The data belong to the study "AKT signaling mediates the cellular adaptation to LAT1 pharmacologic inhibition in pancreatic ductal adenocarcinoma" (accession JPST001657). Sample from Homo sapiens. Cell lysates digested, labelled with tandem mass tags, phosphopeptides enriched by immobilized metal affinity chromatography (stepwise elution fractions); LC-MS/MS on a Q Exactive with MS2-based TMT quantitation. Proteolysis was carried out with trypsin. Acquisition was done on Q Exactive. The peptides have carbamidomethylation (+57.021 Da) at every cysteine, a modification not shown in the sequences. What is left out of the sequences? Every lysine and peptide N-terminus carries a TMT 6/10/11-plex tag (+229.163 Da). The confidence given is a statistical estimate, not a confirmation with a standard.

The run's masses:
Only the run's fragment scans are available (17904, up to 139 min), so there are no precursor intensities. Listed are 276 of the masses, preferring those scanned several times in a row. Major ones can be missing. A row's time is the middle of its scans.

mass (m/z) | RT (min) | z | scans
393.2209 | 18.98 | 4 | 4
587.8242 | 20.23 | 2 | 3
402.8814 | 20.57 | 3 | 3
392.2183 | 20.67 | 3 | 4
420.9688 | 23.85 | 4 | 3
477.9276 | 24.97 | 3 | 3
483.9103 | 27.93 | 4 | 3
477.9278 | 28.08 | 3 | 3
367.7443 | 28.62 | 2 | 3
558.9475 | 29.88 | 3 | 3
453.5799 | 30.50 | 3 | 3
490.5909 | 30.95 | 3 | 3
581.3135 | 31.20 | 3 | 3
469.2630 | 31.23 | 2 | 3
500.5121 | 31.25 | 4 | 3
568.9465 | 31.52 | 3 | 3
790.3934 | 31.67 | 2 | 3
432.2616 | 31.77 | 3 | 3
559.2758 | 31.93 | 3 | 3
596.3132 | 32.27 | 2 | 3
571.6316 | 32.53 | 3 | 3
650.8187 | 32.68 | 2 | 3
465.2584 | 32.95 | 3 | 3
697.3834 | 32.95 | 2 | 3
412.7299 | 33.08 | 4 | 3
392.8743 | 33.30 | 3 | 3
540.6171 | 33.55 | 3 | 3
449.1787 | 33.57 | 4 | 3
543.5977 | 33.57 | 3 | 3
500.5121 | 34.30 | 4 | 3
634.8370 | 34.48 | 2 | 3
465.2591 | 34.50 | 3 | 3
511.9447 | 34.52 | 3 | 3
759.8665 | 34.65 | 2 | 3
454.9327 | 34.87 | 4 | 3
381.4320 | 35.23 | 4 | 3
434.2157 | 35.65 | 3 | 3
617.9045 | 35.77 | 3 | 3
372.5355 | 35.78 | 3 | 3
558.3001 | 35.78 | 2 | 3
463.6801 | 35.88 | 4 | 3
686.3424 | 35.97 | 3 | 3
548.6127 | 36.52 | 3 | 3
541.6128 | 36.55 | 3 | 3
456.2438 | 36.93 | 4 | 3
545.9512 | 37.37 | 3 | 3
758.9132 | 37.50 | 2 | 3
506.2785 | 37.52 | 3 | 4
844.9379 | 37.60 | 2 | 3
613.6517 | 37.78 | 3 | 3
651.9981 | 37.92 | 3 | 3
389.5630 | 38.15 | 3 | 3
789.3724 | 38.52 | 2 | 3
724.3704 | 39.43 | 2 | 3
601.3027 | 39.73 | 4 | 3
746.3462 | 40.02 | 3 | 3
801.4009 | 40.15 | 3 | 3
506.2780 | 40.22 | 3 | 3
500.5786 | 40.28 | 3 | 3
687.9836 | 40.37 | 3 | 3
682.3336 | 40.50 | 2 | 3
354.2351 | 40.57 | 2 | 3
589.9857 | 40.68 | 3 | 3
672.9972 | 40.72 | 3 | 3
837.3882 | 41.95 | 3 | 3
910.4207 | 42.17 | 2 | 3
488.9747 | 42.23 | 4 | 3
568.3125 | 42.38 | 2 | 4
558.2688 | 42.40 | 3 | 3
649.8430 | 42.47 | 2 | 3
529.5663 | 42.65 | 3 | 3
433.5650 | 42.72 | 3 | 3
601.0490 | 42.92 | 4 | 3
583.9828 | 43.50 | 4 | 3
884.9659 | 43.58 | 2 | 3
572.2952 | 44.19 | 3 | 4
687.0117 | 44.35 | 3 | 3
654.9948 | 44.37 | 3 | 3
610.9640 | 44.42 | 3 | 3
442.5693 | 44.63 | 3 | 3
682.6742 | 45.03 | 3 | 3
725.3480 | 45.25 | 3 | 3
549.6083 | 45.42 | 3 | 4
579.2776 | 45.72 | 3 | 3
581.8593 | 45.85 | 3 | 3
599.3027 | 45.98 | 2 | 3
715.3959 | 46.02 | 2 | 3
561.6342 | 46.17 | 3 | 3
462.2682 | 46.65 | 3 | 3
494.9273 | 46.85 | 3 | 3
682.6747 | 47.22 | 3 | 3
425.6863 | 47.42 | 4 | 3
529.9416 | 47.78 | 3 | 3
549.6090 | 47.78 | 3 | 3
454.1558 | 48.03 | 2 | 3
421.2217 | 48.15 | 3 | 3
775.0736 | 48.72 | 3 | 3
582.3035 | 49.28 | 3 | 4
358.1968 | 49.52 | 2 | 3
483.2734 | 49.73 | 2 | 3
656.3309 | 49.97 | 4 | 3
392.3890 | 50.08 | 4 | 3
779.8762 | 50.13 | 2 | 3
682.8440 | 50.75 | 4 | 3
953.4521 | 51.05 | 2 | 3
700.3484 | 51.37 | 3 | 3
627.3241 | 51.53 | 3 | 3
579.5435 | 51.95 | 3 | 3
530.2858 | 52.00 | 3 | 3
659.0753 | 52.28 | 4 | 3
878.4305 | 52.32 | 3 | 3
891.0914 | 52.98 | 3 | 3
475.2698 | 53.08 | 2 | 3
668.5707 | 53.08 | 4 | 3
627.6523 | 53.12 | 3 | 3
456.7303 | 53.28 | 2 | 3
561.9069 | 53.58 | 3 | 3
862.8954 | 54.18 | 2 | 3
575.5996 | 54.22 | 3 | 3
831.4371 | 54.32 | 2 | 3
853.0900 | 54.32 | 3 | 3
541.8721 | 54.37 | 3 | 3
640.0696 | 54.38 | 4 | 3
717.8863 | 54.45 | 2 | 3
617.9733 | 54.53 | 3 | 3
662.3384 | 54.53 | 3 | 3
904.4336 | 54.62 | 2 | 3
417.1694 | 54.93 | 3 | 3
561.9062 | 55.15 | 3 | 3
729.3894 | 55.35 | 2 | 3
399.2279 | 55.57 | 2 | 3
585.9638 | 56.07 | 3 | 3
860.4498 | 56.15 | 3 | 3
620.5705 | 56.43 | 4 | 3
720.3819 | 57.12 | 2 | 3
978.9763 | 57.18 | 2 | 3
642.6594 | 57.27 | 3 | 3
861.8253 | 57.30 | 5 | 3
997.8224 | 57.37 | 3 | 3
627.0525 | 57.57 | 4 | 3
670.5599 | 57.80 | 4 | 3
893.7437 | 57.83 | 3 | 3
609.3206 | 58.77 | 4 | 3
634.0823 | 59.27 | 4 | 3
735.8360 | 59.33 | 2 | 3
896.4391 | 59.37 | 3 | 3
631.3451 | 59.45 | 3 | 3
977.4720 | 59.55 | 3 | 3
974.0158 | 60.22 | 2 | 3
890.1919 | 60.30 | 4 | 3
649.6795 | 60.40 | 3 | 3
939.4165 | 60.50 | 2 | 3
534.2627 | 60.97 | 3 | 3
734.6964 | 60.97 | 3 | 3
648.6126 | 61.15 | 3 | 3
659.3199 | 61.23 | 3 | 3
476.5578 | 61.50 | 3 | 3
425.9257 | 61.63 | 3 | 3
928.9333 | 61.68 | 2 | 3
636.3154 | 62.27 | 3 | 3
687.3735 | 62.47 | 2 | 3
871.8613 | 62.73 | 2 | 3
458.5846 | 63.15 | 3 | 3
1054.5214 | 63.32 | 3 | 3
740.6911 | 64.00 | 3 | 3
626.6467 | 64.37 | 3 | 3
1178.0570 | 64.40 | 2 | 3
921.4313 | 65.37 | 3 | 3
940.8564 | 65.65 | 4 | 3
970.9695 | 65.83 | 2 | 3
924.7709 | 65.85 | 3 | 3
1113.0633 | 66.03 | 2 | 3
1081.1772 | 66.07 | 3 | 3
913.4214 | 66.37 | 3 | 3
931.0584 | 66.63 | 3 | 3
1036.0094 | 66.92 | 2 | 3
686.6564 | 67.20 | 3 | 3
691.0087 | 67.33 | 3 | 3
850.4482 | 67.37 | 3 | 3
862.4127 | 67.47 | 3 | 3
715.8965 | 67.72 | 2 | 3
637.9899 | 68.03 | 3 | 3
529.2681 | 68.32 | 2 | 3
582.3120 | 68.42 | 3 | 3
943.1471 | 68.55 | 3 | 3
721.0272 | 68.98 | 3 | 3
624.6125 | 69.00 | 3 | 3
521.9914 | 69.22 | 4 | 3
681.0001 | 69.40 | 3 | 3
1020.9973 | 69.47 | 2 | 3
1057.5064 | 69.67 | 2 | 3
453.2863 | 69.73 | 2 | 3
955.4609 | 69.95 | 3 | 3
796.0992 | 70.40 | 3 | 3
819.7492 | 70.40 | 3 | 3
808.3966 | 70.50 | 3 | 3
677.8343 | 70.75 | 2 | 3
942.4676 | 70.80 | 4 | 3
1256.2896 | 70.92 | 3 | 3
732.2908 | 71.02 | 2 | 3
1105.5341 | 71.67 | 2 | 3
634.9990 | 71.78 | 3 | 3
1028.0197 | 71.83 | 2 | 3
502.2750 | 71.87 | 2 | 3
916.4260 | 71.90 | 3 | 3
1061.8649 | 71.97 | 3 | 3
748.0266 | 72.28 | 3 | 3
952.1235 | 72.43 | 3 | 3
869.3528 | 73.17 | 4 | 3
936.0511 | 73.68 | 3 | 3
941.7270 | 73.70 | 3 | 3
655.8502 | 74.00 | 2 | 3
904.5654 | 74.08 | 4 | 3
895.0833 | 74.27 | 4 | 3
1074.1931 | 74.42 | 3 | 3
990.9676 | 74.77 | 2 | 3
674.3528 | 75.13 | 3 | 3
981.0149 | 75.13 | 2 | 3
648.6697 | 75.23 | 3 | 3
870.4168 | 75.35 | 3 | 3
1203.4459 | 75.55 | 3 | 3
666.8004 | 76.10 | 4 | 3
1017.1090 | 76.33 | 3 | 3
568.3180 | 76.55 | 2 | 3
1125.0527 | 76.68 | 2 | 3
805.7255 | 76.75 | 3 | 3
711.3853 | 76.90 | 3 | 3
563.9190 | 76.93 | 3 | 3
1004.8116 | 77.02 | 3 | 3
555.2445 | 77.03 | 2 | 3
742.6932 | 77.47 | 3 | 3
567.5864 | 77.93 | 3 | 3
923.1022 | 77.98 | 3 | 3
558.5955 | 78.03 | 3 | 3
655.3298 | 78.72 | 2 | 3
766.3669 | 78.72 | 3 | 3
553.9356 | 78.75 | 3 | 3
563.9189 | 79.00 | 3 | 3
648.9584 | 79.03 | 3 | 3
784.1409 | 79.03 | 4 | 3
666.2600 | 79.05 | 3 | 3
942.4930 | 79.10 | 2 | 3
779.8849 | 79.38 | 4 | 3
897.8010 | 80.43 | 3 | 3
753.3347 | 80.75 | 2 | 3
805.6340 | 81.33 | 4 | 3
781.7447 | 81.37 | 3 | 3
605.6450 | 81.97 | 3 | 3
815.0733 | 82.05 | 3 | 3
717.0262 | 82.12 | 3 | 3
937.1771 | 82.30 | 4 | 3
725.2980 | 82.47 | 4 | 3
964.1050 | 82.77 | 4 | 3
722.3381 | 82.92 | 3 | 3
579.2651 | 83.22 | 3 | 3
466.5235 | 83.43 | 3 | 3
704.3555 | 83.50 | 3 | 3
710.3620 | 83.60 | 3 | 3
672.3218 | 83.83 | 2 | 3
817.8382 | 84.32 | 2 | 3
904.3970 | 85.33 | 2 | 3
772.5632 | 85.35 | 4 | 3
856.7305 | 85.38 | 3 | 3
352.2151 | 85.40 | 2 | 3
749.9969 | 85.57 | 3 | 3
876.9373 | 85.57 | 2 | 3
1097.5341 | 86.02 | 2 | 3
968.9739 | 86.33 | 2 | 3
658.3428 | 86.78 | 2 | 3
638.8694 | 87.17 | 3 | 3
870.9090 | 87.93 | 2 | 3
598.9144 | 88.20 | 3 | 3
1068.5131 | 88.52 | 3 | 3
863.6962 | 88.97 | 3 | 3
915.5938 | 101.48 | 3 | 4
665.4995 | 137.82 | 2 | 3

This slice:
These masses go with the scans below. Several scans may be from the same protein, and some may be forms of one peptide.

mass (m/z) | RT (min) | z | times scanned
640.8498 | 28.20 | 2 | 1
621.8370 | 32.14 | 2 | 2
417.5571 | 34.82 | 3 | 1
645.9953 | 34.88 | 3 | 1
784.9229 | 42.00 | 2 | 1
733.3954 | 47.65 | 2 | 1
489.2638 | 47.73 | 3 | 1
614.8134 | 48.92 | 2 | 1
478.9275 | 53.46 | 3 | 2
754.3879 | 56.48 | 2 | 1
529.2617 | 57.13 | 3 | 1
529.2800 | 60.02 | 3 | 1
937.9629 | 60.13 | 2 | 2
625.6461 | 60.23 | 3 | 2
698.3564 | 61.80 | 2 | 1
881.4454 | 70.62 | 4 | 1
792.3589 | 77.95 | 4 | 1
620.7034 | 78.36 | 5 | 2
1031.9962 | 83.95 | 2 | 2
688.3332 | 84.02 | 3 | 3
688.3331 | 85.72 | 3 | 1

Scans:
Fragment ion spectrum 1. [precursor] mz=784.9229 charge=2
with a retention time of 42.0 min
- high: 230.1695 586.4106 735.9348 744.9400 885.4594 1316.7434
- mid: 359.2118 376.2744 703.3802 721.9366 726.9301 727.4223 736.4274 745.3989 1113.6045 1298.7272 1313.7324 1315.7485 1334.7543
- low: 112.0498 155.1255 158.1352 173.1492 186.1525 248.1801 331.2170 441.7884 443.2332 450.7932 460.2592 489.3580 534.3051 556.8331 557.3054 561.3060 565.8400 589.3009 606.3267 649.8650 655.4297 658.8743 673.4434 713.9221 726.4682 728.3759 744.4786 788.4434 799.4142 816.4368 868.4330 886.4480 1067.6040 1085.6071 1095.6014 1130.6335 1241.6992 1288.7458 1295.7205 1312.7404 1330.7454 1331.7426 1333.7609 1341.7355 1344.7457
Rank 1: ETERAS(ph)PIK
Posterior probability: 99%
Next best: none close
From: Microtubule-associated protein 4 (MAP4, P27816)
Peak annotations: cleaved tag (230.17) | a1 (331.22) | b1 (359.21) | y1 (376.27) | y6-98^2+ (441.79) | b6-98^2+ (443.23) | b2 (460.26) | y2 (489.36) | y8-98^2+ (556.83) | a3 (561.31) | y3 (586.41) | b3 (589.30) | y4-98 (655.43) | y5-98 (726.47) | b4-17 (728.38) | precursor-98^2+ (735.93) | b4 (745.40) | a5 (788.44) | b5-17 (799.41) | b5 (816.44) | b6-98 (885.46) | b8-98 (1095.60)

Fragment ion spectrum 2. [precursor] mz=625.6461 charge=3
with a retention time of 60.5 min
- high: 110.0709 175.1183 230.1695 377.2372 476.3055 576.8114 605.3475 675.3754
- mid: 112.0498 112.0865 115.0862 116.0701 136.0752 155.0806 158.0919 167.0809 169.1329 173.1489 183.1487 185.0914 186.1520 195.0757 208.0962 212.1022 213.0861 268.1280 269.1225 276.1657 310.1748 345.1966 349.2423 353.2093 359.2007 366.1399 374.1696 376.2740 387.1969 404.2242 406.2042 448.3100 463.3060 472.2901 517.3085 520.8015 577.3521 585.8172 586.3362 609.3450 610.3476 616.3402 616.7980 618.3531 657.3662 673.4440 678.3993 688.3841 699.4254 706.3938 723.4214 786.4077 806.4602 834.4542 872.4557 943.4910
Rank 1: FVETQAS(ph)QGTLQTR
Posterior probability: 99%
Next best: none close
From: DNA-dependent protein kinase catalytic subunit (PRKDC, P78527)
Peak annotations: immonium R-17 (112.09) | y1-17 (158.09) | y1 (175.12) | cleaved tag (230.17) | y2 (276.17) | a1 (349.24) | b1 (377.24) | y3-17 (387.20) | y3 (404.22) | a2 (448.31) | b2 (476.31) | y4 (517.31) | a3 (577.35) | b3 (605.35) | y5 (618.35) | y6-18 (657.37) | y6 (675.38) | a4 (678.40) | b4-18 (688.38) | b4 (706.39) | y7-17 (786.41) | a5 (806.46) | b5 (834.45) | y8-98 (872.46) | y9-98 (943.49)

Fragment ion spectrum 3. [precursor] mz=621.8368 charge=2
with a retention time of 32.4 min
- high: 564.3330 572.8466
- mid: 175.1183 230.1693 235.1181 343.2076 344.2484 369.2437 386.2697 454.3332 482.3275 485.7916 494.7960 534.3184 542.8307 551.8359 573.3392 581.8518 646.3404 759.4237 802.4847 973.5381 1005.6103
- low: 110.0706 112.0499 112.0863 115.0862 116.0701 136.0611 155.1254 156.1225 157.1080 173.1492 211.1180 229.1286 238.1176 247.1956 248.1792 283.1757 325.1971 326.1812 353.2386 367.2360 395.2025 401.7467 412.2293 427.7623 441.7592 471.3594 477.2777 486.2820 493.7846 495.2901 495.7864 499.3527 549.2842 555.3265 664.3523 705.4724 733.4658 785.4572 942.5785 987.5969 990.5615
Rank 1: RIPHS(ph)PAR
Posterior probability: 99%
Next best: none close
From: Liprin-alpha-1 (PPFIA1, Q13136)
Peak annotations: immonium H (110.07) | immonium R-17 (112.09) | y1-18 (157.11) | y1 (175.12) | y2-17 (229.13) | cleaved tag (230.17) | PH internal (235.12) | y3-18 (325.20) | y3-17 (326.18) | y3 (343.21) | b4^2+ (367.24) | b1 (386.27) | b5-98^2+ (401.75) | y4-98 (412.23) | a2 (471.36) | b2-17 (482.33) | b7-98^2+ (485.79) | b2 (499.35) | y5-98 (549.28) | precursor-98^2+ (572.85) | y6-98 (646.34) | a4 (705.47) | b4 (733.47) | y7-98 (759.42) | b5-98 (802.48)

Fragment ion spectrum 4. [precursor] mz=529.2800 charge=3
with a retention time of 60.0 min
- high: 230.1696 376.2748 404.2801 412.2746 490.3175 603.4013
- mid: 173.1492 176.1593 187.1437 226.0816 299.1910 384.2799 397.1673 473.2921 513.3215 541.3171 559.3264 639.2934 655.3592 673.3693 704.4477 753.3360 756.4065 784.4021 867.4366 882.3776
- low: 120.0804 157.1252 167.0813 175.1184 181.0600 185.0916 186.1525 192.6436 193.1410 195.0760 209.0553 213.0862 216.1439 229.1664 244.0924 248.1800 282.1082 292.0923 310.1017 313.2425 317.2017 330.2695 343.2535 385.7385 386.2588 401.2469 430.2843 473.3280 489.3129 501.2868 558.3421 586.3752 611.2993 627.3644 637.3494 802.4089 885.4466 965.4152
Rank 1: S(ph)LENETLNK
Posterior probability: 99%
Next best: none close
From: Eukaryotic translation initiation factor 4B (EIF4B, P23588)
Peak annotations: EN-18 internal (226.08) | cleaved tag (230.17) | EN internal (244.09) | y1 (376.27) | b1 (397.17) | b2-98 (412.27) | y2-17 (473.29) | y2 (490.32) | b3-98 (541.32) | y3-17 (586.38) | y3 (603.40) | a3 (611.30) | b3 (639.29) | b4-98 (655.36) | y4 (704.45) | b4 (753.34) | b5-98 (784.40) | b5 (882.38) | b6-98 (885.45) | b6-18 (965.42)

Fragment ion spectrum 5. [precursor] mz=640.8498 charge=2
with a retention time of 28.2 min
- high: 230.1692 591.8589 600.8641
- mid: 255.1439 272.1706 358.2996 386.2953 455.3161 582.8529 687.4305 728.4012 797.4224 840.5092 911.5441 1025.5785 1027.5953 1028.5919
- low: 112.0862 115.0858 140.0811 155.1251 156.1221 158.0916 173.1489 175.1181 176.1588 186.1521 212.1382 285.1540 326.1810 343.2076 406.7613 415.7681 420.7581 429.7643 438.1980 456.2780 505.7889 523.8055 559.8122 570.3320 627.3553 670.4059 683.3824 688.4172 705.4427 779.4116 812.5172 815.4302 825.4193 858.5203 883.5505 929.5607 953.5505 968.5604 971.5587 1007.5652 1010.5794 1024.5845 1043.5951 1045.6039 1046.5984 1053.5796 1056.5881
Rank 1: not identified

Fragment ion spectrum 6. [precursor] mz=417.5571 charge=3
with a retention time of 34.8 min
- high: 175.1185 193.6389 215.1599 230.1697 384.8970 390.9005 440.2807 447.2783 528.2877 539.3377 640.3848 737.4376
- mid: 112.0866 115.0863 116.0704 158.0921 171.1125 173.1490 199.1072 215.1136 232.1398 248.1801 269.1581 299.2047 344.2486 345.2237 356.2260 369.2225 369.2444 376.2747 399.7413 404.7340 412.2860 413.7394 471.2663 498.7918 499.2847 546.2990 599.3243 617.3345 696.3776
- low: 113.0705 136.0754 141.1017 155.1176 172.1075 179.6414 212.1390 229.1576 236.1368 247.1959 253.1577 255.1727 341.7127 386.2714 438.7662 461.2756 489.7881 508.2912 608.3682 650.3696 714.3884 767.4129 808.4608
Rank 1: RAPAGGS(ph)LGR
Posterior probability: 99%
Next best: none close
From: Large subunit GTPase 1 homolog (LSG1, Q9H089)
Peak annotations: immonium R-17 (112.09) | y1-17 (158.09) | LG internal (171.11) | y1 (175.12) | b1^2+ (193.64) | y2-17 (215.11) | b2^2+ (229.16) | cleaved tag (230.17) | y2 (232.14) | y5-98^2+ (236.14) | b5^2+ (341.71) | y3 (345.22) | precursor-98^3+ (384.90) | b1 (386.27) | b7-98^2+ (404.73) | b2-17 (440.28) | b8-98^2+ (461.28) | y5-98 (471.27) | b9-98^2+ (489.79) | y6-98 (528.29) | y7-98 (599.32) | b4-17 (608.37) | y8-98 (696.38) | y9-98 (767.41) | b7-98 (808.46)

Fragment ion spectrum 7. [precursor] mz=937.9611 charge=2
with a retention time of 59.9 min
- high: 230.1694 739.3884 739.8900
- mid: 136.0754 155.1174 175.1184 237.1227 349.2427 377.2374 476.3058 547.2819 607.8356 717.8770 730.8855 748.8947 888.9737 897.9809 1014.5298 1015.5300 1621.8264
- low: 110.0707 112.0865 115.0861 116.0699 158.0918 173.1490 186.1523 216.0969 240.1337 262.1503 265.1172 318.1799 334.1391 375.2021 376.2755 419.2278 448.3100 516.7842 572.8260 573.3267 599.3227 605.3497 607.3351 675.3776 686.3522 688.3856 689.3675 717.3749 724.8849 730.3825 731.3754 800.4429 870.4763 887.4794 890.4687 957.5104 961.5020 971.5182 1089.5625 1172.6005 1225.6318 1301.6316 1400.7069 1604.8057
The same neutral mass as scan 2, in a different charge state. A modification may sit on another residue here, which would move the fragments between the two sites. The peaks in common include scan 2's b1, b2, b3, y1 and y6.
Rank 1: FVET(ph)QASQGTLQTR
Posterior probability: 99%
Next best: none close
From: DNA-dependent protein kinase catalytic subunit (PRKDC, P78527)
Peak annotations: immonium R-17 (112.09) | y1-17 (158.09) | y1 (175.12) | cleaved tag (230.17) | a1 (349.24) | b1 (377.24) | a2 (448.31) | b2 (476.31) | b3 (605.35) | y6 (675.38) | b4-98 (688.39) | b6-98 (887.48) | precursor-98^2+ (888.97) | y8 (890.47) | y9 (961.50) | y10 (1089.56) | y11-98 (1172.60) | y12-98 (1301.63) | y13-98 (1400.71)

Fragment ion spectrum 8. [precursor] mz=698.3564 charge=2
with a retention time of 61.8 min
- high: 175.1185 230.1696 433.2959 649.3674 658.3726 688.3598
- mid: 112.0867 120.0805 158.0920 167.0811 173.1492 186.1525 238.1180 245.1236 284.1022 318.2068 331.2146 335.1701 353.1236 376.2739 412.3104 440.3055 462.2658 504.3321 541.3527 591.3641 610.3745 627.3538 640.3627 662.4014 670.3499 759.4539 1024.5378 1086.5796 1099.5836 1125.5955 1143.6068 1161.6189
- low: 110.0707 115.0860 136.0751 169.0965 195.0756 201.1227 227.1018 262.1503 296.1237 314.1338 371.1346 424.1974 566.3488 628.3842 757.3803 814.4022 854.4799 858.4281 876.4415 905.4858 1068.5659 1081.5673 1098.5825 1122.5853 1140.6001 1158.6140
Rank 1: PLTS(ph)PESLSR
Posterior probability: 95%
Next best: none close
From: Large proline-rich protein BAG6 (BAG6, P46379)
Peak annotations: immonium R-17 (112.09) | y1-17 (158.09) | y1 (175.12) | cleaved tag (230.17) | y2-17 (245.12) | y2 (262.15) | PES-18 internal (296.12) | PES internal (314.13) | a2 (412.31) | b2 (440.31) | y4 (462.27) | b3 (541.35) | b4-98 (610.37) | precursor-98^2+ (649.37) | y6-18 (670.35) | y6 (688.36) | y7-98 (757.38) | y8-98 (858.43)

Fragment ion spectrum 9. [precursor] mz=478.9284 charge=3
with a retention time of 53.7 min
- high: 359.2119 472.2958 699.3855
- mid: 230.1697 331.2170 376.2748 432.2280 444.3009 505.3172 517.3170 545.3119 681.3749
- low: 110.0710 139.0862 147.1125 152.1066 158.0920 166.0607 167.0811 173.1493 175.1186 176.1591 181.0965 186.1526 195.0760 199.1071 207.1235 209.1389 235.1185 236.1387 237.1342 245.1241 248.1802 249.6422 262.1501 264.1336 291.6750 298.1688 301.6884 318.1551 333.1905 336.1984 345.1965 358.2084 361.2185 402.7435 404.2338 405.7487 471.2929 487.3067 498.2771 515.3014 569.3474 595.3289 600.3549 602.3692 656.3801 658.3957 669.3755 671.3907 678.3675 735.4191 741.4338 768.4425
Rank 1: ELPPS(ph)PEK
Posterior probability: 99%
Next best: none close
From: Microtubule-associated protein 4 (MAP4, P27816)
Peak annotations: cleaved tag (230.17) | y3^2+ (301.69) | a1 (331.22) | y4-98^2+ (336.20) | b1 (359.21) | y1 (376.27) | a2 (444.30) | b2 (472.30) | y2-18 (487.31) | y2 (505.32) | b3 (569.35) | y3 (602.37) | y4-98 (671.39) | b5-98 (735.42) | y5-98 (768.44)

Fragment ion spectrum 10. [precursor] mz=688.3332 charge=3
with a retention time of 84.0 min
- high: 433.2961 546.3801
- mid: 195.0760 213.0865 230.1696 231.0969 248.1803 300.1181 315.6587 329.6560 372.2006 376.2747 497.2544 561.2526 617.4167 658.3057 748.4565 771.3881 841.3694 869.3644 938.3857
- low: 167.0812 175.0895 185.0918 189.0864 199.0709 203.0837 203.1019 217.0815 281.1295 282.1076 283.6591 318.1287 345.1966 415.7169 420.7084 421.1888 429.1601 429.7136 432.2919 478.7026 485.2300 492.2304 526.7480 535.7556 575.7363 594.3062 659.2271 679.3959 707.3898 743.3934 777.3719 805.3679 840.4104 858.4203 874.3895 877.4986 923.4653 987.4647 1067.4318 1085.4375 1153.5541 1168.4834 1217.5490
Rank 1: DM(ox)S(ph)PLSETEMALGK
Posterior probability: 99%
Next best: none close
From: Microtubule-associated protein 4 (MAP4, P27816)
Peak annotations: MA-28 internal (175.09) | SE-28 internal (189.09) | SE-18 internal (199.07) | MA internal (203.08) | ET-28 internal (203.10) | ET-18 internal (213.09) | SE internal (217.08) | cleaved tag (230.17) | ET internal (231.10) | SET-18 internal (300.12) | SET internal (318.13) | b1 (345.20) | y1 (376.27) | y2 (433.30) | b2 (492.23) | y3 (546.38) | b3-98 (561.25) | y4 (617.42) | b4-98 (658.31) | b3 (659.23) | y5 (748.46) | b5-98 (771.39) | y12-18^2+ (777.37) | b5-64 (805.37) | a5 (841.37) | b6-98 (858.42) | b5 (869.36) | y6 (877.50) | b6-18 (938.39) | b7-98 (987.46) | b7-18 (1067.43) | b7 (1085.44) | b8-18 (1168.48) | b9-98 (1217.55)

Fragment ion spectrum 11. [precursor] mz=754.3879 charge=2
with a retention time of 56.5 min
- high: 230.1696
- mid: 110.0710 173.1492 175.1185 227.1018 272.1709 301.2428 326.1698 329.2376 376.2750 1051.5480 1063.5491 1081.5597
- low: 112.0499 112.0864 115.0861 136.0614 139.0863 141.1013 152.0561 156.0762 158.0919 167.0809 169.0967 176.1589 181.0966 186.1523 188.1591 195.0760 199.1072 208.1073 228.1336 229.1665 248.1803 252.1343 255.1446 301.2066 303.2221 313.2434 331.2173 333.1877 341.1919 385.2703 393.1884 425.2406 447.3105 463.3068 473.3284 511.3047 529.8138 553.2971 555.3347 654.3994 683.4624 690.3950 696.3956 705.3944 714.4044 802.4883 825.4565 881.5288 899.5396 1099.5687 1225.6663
Rank 1: VPEVVQTSS(ph)PR
Posterior probability: 90%
Next best: none close
From: Paralemmin-3 (PALM3, A6NDB9)
Peak annotations: immonium R-17 (112.09) | y1-17 (158.09) | y1 (175.12) | cleaved tag (230.17) | y2-17 (255.14) | y2 (272.17) | a1 (301.24) | PEV internal (326.17) | b1 (329.24) | y3-98 (341.19) | PEVV internal (425.24) | PEVVQ internal (553.30) | b3 (555.33) | b4 (654.40) | precursor-98^2+ (705.39) | b6 (881.53) | y10-98 (1081.56)

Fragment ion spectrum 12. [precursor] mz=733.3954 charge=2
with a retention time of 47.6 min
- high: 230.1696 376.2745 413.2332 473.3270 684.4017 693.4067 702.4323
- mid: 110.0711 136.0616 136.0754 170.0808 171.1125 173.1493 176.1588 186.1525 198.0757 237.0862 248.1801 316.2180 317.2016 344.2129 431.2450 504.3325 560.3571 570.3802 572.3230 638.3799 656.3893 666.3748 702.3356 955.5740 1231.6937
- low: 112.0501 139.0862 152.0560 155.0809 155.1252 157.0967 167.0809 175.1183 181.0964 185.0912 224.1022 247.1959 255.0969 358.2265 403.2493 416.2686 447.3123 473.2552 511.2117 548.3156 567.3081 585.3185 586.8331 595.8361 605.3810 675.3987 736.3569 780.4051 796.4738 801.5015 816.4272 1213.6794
Rank 1: NS(ph)PGVPTGAK
Posterior probability: 99%
Next best: none close
From: Golgin subfamily A member 2 (GOLGA2, Q08379)
Peak annotations: cleaved tag (230.17) | a1 (316.22) | b1 (344.21) | y1 (376.27) | b2-98 (413.23) | y2 (447.31) | y3 (504.33) | b2 (511.21) | b4-98 (567.31) | y4 (605.38) | b5-98 (666.37) | precursor-98^2+ (684.40) | y5 (702.43) | y6 (801.50) | y8 (955.57)

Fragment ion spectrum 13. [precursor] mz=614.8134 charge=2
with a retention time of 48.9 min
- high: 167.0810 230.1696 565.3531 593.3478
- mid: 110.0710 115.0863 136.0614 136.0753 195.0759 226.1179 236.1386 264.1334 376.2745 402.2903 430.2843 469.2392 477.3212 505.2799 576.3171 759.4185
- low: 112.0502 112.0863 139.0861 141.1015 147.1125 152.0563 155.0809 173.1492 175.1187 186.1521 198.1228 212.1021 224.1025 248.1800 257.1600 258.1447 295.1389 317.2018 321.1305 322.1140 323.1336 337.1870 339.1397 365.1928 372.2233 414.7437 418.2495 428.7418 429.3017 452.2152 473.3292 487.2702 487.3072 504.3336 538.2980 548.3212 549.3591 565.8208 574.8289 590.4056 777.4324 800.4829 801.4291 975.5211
Rank 1: none found

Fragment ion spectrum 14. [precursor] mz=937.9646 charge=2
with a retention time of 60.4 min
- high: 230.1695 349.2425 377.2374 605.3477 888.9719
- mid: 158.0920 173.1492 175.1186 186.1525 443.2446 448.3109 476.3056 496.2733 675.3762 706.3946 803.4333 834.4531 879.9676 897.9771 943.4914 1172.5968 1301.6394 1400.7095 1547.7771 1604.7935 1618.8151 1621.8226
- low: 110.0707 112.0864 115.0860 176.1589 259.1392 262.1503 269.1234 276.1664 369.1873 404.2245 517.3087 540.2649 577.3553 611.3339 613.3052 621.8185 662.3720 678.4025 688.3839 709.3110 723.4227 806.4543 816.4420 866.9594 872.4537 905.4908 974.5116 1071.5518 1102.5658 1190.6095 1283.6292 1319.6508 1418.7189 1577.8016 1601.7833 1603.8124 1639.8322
Same neutral mass as scan 2, at another charge and at about the same time. Recurring here: scan 2's b3, b4, b5, y1, y2, y3, y4 and y6.
Rank 1: FVETQAS(ph)QGTLQTR
Posterior probability: 99%
Next best: none close
From: DNA-dependent protein kinase catalytic subunit (PRKDC, P78527)
Peak annotations: immonium R-17 (112.09) | y1-17 (158.09) | y1 (175.12) | cleaved tag (230.17) | y2-17 (259.14) | y2 (276.17) | a1 (349.24) | b1 (377.24) | y3 (404.22) | a2 (448.31) | b2 (476.31) | y4 (517.31) | a3 (577.36) | b3 (605.35) | y6 (675.38) | a4 (678.40) | b4-18 (688.38) | b4 (706.39) | y7 (803.43) | a5 (806.45) | b5-18 (816.44) | b5 (834.45) | y8-98 (872.45) | precursor-98^2+ (888.97) | b6 (905.49) | y9-98 (943.49) | b7-98 (974.51) | y10-98 (1071.55) | b8-98 (1102.57) | y11-98 (1172.60) | y12-98 (1301.64) | y13-98 (1400.71)

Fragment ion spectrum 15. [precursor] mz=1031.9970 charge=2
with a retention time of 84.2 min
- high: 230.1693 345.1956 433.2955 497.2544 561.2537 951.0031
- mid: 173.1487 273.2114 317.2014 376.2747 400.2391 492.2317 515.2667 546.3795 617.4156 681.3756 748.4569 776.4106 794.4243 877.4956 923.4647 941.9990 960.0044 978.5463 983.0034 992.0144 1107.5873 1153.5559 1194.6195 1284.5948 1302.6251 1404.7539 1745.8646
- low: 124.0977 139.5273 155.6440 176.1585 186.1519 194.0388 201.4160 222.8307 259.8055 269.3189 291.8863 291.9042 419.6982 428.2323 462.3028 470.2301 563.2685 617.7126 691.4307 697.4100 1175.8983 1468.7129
The same neutral mass as scan 10, at another charge and at about the same time. The peaks in common include that scan's b1, b2, y1, y2, y3, y4, y5 and y6.
Rank 1: DM(ox)S(ph)PLSETEMALGK
Posterior probability: 99%
Next best: none close
From: Microtubule-associated protein 4 (MAP4, P27816)
Peak annotations: cleaved tag (230.17) | a1 (317.20) | b1 (345.20) | y1 (376.27) | b2-64 (428.23) | y2 (433.30) | b2 (492.23) | y3 (546.38) | b3-98 (561.25) | y4 (617.42) | y5 (748.46) | y6 (877.50) | y7 (978.55) | precursor-98^2+ (983.00) | y8 (1107.59) | y9 (1194.62) | y11 (1404.75)

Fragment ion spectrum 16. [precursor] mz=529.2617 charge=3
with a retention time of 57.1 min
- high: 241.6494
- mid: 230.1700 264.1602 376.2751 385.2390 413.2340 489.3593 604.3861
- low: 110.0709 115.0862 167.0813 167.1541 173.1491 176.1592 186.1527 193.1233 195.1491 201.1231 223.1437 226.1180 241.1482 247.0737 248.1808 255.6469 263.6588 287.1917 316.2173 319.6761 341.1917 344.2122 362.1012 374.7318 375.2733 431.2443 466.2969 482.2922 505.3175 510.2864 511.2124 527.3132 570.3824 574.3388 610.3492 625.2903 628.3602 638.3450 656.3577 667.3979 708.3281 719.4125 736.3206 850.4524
Rank 1: GGS(ph)PQMDDIK
Posterior probability: 99%
Next best: none close
From: Translation initiation factor eIF2B subunit epsilon (EIF2B5, Q13144)
Peak annotations: cleaved tag (230.17) | b1 (287.19) | a2 (316.22) | b2 (344.21) | MDD internal (362.10) | y1 (376.28) | b3-98 (413.23) | y2 (489.36) | b4-98 (510.29) | b3 (511.21) | y3 (604.39) | b5-98 (638.35) | a5 (708.33) | y4 (719.41) | b5 (736.32) | y5 (850.45)

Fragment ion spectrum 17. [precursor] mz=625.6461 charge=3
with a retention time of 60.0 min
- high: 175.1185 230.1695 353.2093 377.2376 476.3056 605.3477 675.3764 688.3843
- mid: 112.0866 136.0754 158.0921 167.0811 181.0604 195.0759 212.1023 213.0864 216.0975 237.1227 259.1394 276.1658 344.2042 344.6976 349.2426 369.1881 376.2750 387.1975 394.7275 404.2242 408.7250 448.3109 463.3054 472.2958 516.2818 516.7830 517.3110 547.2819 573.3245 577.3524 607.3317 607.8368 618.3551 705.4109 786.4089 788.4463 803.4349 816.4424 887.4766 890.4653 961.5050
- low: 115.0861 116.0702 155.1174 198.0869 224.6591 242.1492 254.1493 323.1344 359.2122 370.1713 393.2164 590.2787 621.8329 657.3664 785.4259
The same precursor as scan 2. A modification may sit on another residue here, which would move the fragments between the two sites. Shared peaks include scan 2's b2, b3, y1, y2, y3, y4, y5 and y6.
Rank 1: FVET(ph)QASQGTLQTR
Posterior probability: 99%
Next best: none close
From: DNA-dependent protein kinase catalytic subunit (PRKDC, P78527)
Peak annotations: immonium R-17 (112.09) | y1-17 (158.09) | y1 (175.12) | SQ-18 internal (198.09) | SQ internal (216.10) | cleaved tag (230.17) | LQ internal (242.15) | y2-17 (259.14) | y2 (276.17) | a1 (349.24) | b1 (377.24) | y3-17 (387.20) | y7-18^2+ (393.22) | y3 (404.22) | a2 (448.31) | b2 (476.31) | y4 (517.31) | a3 (577.35) | b3 (605.35) | y5 (618.36) | y6-18 (657.37) | y6 (675.38) | b4-98 (688.38) | y7-18 (785.43) | y7-17 (786.41) | y7 (803.43) | b5-98 (816.44) | b6-98 (887.48) | y8 (890.47) | y9 (961.51)

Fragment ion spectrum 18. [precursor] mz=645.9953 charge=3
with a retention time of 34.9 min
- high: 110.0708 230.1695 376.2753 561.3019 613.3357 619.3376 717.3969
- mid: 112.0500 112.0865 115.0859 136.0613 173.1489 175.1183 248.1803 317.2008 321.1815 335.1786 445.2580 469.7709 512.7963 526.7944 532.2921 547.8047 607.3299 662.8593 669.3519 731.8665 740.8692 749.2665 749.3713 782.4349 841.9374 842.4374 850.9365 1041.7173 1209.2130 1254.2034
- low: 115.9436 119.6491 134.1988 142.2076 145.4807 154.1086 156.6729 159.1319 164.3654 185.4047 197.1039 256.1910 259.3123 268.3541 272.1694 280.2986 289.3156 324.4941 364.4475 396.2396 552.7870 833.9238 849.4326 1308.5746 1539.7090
Rank 1: SQSHLRNS(ph)PEDK
Posterior probability: 99%
Next best: none close
From: Eukaryotic translation initiation factor 4E-binding protein 1 (EIF4EBP1, Q13541)
Peak annotations: immonium H (110.07) | immonium R-17 (112.09) | cleaved tag (230.17) | b1 (317.20) | b4^2+ (335.18) | y1 (376.28) | b2 (445.26) | b6^2+ (469.77) | b7^2+ (526.79) | b3 (532.29) | b8-98^2+ (561.30) | precursor-98^3+ (613.34) | b4 (669.35) | y4 (717.40) | b11-98^2+ (731.87) | b5 (782.43)

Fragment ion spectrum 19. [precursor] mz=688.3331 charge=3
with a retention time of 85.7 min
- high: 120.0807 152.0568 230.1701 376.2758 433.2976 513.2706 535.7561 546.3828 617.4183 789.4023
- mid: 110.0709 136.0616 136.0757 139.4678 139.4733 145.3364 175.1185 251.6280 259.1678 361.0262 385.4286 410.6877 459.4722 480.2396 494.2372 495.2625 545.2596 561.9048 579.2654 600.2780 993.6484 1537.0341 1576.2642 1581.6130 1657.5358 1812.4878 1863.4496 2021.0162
Same precursor as scan 10, but 2 min later. A modification may sit on another residue here, which would move the fragments between the two sites. The peaks in common include that scan's y1, y2, y3 and y4.
Rank 1: DM(ox)SPLS(ph)ETEMALGK
Posterior probability: 80%
Next best: DM(ox)SPLSET(ph)EMALGK, 10%
Too few site-determining ions to place the modification firmly.
From: Microtubule-associated protein 4 (MAP4, P27816)
Peak annotations for the leading candidate: cleaved tag (230.17) | y1 (376.28) | y2 (433.30) | y3 (546.38) | b3 (579.27) | y4 (617.42) | b5 (789.40)

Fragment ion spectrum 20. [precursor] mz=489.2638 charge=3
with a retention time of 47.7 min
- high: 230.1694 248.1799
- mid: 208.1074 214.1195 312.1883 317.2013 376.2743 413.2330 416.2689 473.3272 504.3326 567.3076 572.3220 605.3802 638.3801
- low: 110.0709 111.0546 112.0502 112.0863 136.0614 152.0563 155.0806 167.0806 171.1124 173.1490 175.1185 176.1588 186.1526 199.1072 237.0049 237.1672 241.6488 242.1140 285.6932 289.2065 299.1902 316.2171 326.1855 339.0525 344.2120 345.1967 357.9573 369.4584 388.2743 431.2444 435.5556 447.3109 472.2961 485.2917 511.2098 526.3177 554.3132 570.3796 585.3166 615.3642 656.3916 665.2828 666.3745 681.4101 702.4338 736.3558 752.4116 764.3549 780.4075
Same neutral mass as scan 12, at another charge and at about the same time. Recurring here: scan 12's b1, b2, y1, y2, y3, y4 and y5.
Rank 1: NS(ph)PGVPTGAK
Posterior probability: 99%
Next best: none close
From: Golgin subfamily A member 2 (GOLGA2, Q08379)
Peak annotations: cleaved tag (230.17) | a1 (316.22) | b1 (344.21) | y1 (376.27) | b2-98 (413.23) | y2 (447.31) | y3 (504.33) | b2 (511.21) | b4-98 (567.31) | y4 (605.38) | b4 (665.28) | b5-98 (666.37) | y5 (702.43) | a5 (736.36) | b5 (764.35)

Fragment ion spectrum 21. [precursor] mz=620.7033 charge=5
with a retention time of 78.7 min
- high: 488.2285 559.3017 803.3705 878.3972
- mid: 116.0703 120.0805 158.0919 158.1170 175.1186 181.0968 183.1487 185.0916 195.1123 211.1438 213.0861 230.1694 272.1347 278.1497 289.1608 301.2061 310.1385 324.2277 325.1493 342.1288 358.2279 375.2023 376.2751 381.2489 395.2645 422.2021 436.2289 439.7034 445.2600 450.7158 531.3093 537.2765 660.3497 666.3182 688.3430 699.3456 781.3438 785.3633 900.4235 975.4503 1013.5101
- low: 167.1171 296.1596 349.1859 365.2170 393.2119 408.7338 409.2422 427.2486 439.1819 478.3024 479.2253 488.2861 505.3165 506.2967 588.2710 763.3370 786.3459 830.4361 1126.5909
Rank 1: AGSNEDPILAPSGT(ph)PPPTIPPDETFGGR
Posterior probability: 60%
Next best: AGSNEDPILAPS(ph)GTPPPTIPPDETFGGR, 20%; AGSNEDPILAPSGTPPPT(ph)IPPDETFGGR, 15%
Too few site-determining ions to place the modification firmly.
From: Proline-, glutamic acid- and leucine-rich protein 1 (PELP1, Q8IZL8)
Peak annotations for the leading candidate: immonium F (120.08) | y1-17 (158.09) | PP-28 internal (167.12) | y1 (175.12) | PI-28 internal (183.15) | PS internal (185.09) | PP internal (195.11) | PI internal (211.14) | DP internal (213.09) | cleaved tag (230.17) | y3-17 (272.13) | PPT-18 internal (278.15) | y3 (289.16) | PPT internal (296.16) | b1 (301.21) | PPD internal (310.14) | PIL internal (324.23) | y6-17^2+ (325.15) | EDP internal (342.13) | b2 (358.23) | PPPT internal (393.21) | PILA internal (395.26) | PPTI internal (409.24) | b3-18 (427.25) | y4 (436.23) | PPDE internal (439.18) | y8^2+ (439.70) | b3 (445.26) | y9-18^2+ (479.23) | y9^2+ (488.23) | PPPTI internal (506.30) | a4 (531.31) | y5 (537.28) | b4 (559.30) | a5 (660.35) | y6 (666.32) | b5 (688.34) | y7-18 (763.34) | y7 (781.34) | b6-18 (785.36) | b6-17 (786.35) | b6 (803.37) | y8 (878.40) | b7 (900.42) | y9 (975.45) | b8 (1013.51) | b9 (1126.59)

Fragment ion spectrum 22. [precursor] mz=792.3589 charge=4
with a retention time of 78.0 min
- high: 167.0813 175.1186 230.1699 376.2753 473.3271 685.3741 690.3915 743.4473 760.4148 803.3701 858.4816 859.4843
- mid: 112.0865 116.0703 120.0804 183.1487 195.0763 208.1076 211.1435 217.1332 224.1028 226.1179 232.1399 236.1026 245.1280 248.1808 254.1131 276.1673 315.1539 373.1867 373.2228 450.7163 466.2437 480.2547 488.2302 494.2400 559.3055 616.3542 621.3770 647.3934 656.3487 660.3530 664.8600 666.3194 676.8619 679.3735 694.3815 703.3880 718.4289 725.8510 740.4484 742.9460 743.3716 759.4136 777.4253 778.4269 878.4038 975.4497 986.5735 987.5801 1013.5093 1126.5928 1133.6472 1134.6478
Rank 1: unassigned

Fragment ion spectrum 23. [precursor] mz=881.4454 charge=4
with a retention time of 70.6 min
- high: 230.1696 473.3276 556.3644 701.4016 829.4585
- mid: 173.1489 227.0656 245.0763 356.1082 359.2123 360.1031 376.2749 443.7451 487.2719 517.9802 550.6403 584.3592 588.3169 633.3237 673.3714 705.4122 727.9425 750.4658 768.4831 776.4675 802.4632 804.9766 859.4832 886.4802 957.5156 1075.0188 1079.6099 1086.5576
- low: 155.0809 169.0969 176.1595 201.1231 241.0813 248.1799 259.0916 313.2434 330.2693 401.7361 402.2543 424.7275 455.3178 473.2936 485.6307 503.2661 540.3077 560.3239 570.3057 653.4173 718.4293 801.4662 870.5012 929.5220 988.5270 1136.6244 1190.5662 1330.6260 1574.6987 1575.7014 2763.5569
Rank 1: EQTLQGAEEDEDLEGPPSYKPPT(ph)PK
Posterior probability: 98%
Next best: none close
From: Nectin-2 (NECTIN2, Q92692)
Peak annotations: GP internal (155.08) | ED-18 internal (227.07) | cleaved tag (230.17) | EE-18 internal (241.08) | ED internal (245.08) | EE internal (259.09) | b1 (359.21) | DED internal (360.10) | y1 (376.27) | y5^2+ (424.73) | y2-18 (455.32) | y2 (473.33) | b2 (487.27) | y10^3+ (550.64) | y3-98 (556.36) | a3 (560.32) | b3-18 (570.31) | b3 (588.32) | y4-98 (653.42) | b4 (701.40) | PSYK internal (705.41) | y9-98^2+ (727.94) | y5-98 (750.47) | y10-98^2+ (776.47) | a5 (801.47) | PPSYK internal (802.46) | y11-98^2+ (804.98) | b5 (829.46) | b6 (886.48) | a7 (929.52) | b7 (957.52) | b8 (1086.56) | b10 (1330.63) | b12 (1574.70) | b12 13C (1575.70)

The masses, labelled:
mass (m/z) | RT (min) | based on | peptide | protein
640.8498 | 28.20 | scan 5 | unassigned | -
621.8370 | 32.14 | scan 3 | RIPHS(ph)PAR | PPFIA1
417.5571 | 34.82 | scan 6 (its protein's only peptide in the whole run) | RAPAGGS(ph)LGR | LSG1 (rests on one peptide)
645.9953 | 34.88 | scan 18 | SQSHLRNS(ph)PEDK | EIF4EBP1
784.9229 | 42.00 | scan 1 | ETERAS(ph)PIK | MAP4
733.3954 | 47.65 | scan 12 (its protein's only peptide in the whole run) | NS(ph)PGVPTGAK | GOLGA2 (rests on one peptide)
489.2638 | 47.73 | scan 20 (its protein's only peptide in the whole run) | NS(ph)PGVPTGAK | GOLGA2 (rests on one peptide)
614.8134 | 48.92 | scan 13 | unassigned | -
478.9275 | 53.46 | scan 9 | ELPPS(ph)PEK | MAP4
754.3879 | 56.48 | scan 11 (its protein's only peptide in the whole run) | VPEVVQTSS(ph)PR | PALM3 (rests on one peptide)
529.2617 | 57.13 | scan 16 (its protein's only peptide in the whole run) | GGS(ph)PQMDDIK | EIF2B5 (rests on one peptide)
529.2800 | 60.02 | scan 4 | S(ph)LENETLNK | EIF4B
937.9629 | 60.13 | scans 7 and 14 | FVET(ph)QASQGTLQTR | PRKDC
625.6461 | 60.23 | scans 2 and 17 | FVET(ph)QASQGTLQTR | PRKDC
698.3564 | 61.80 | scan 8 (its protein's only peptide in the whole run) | PLTS(ph)PESLSR | BAG6 (rests on one peptide)
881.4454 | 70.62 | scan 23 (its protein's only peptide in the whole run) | EQTLQGAEEDEDLEGPPSYKPPT(ph)PK | NECTIN2 (rests on one peptide)
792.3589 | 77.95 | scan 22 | unassigned | -
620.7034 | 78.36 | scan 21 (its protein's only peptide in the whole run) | AGSNEDPILAPSGT(ph)PPPTIPPDETFGGR (site uncertain) | PELP1 (rests on one peptide)
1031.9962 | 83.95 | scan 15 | DM(ox)S(ph)PLSETEMALGK | MAP4
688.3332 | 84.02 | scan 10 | DM(ox)S(ph)PLSETEMALGK | MAP4
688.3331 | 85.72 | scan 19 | DM(ox)SPLS(ph)ETEMALGK (site uncertain) | MAP4

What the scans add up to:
- Scans 1, 9, 10, 15 and 19: 3 peptides of Microtubule-associated protein 4 (MAP4, P27816). These scans cover residues 353-361, 505-518 and 692-699 of its 1152 residues.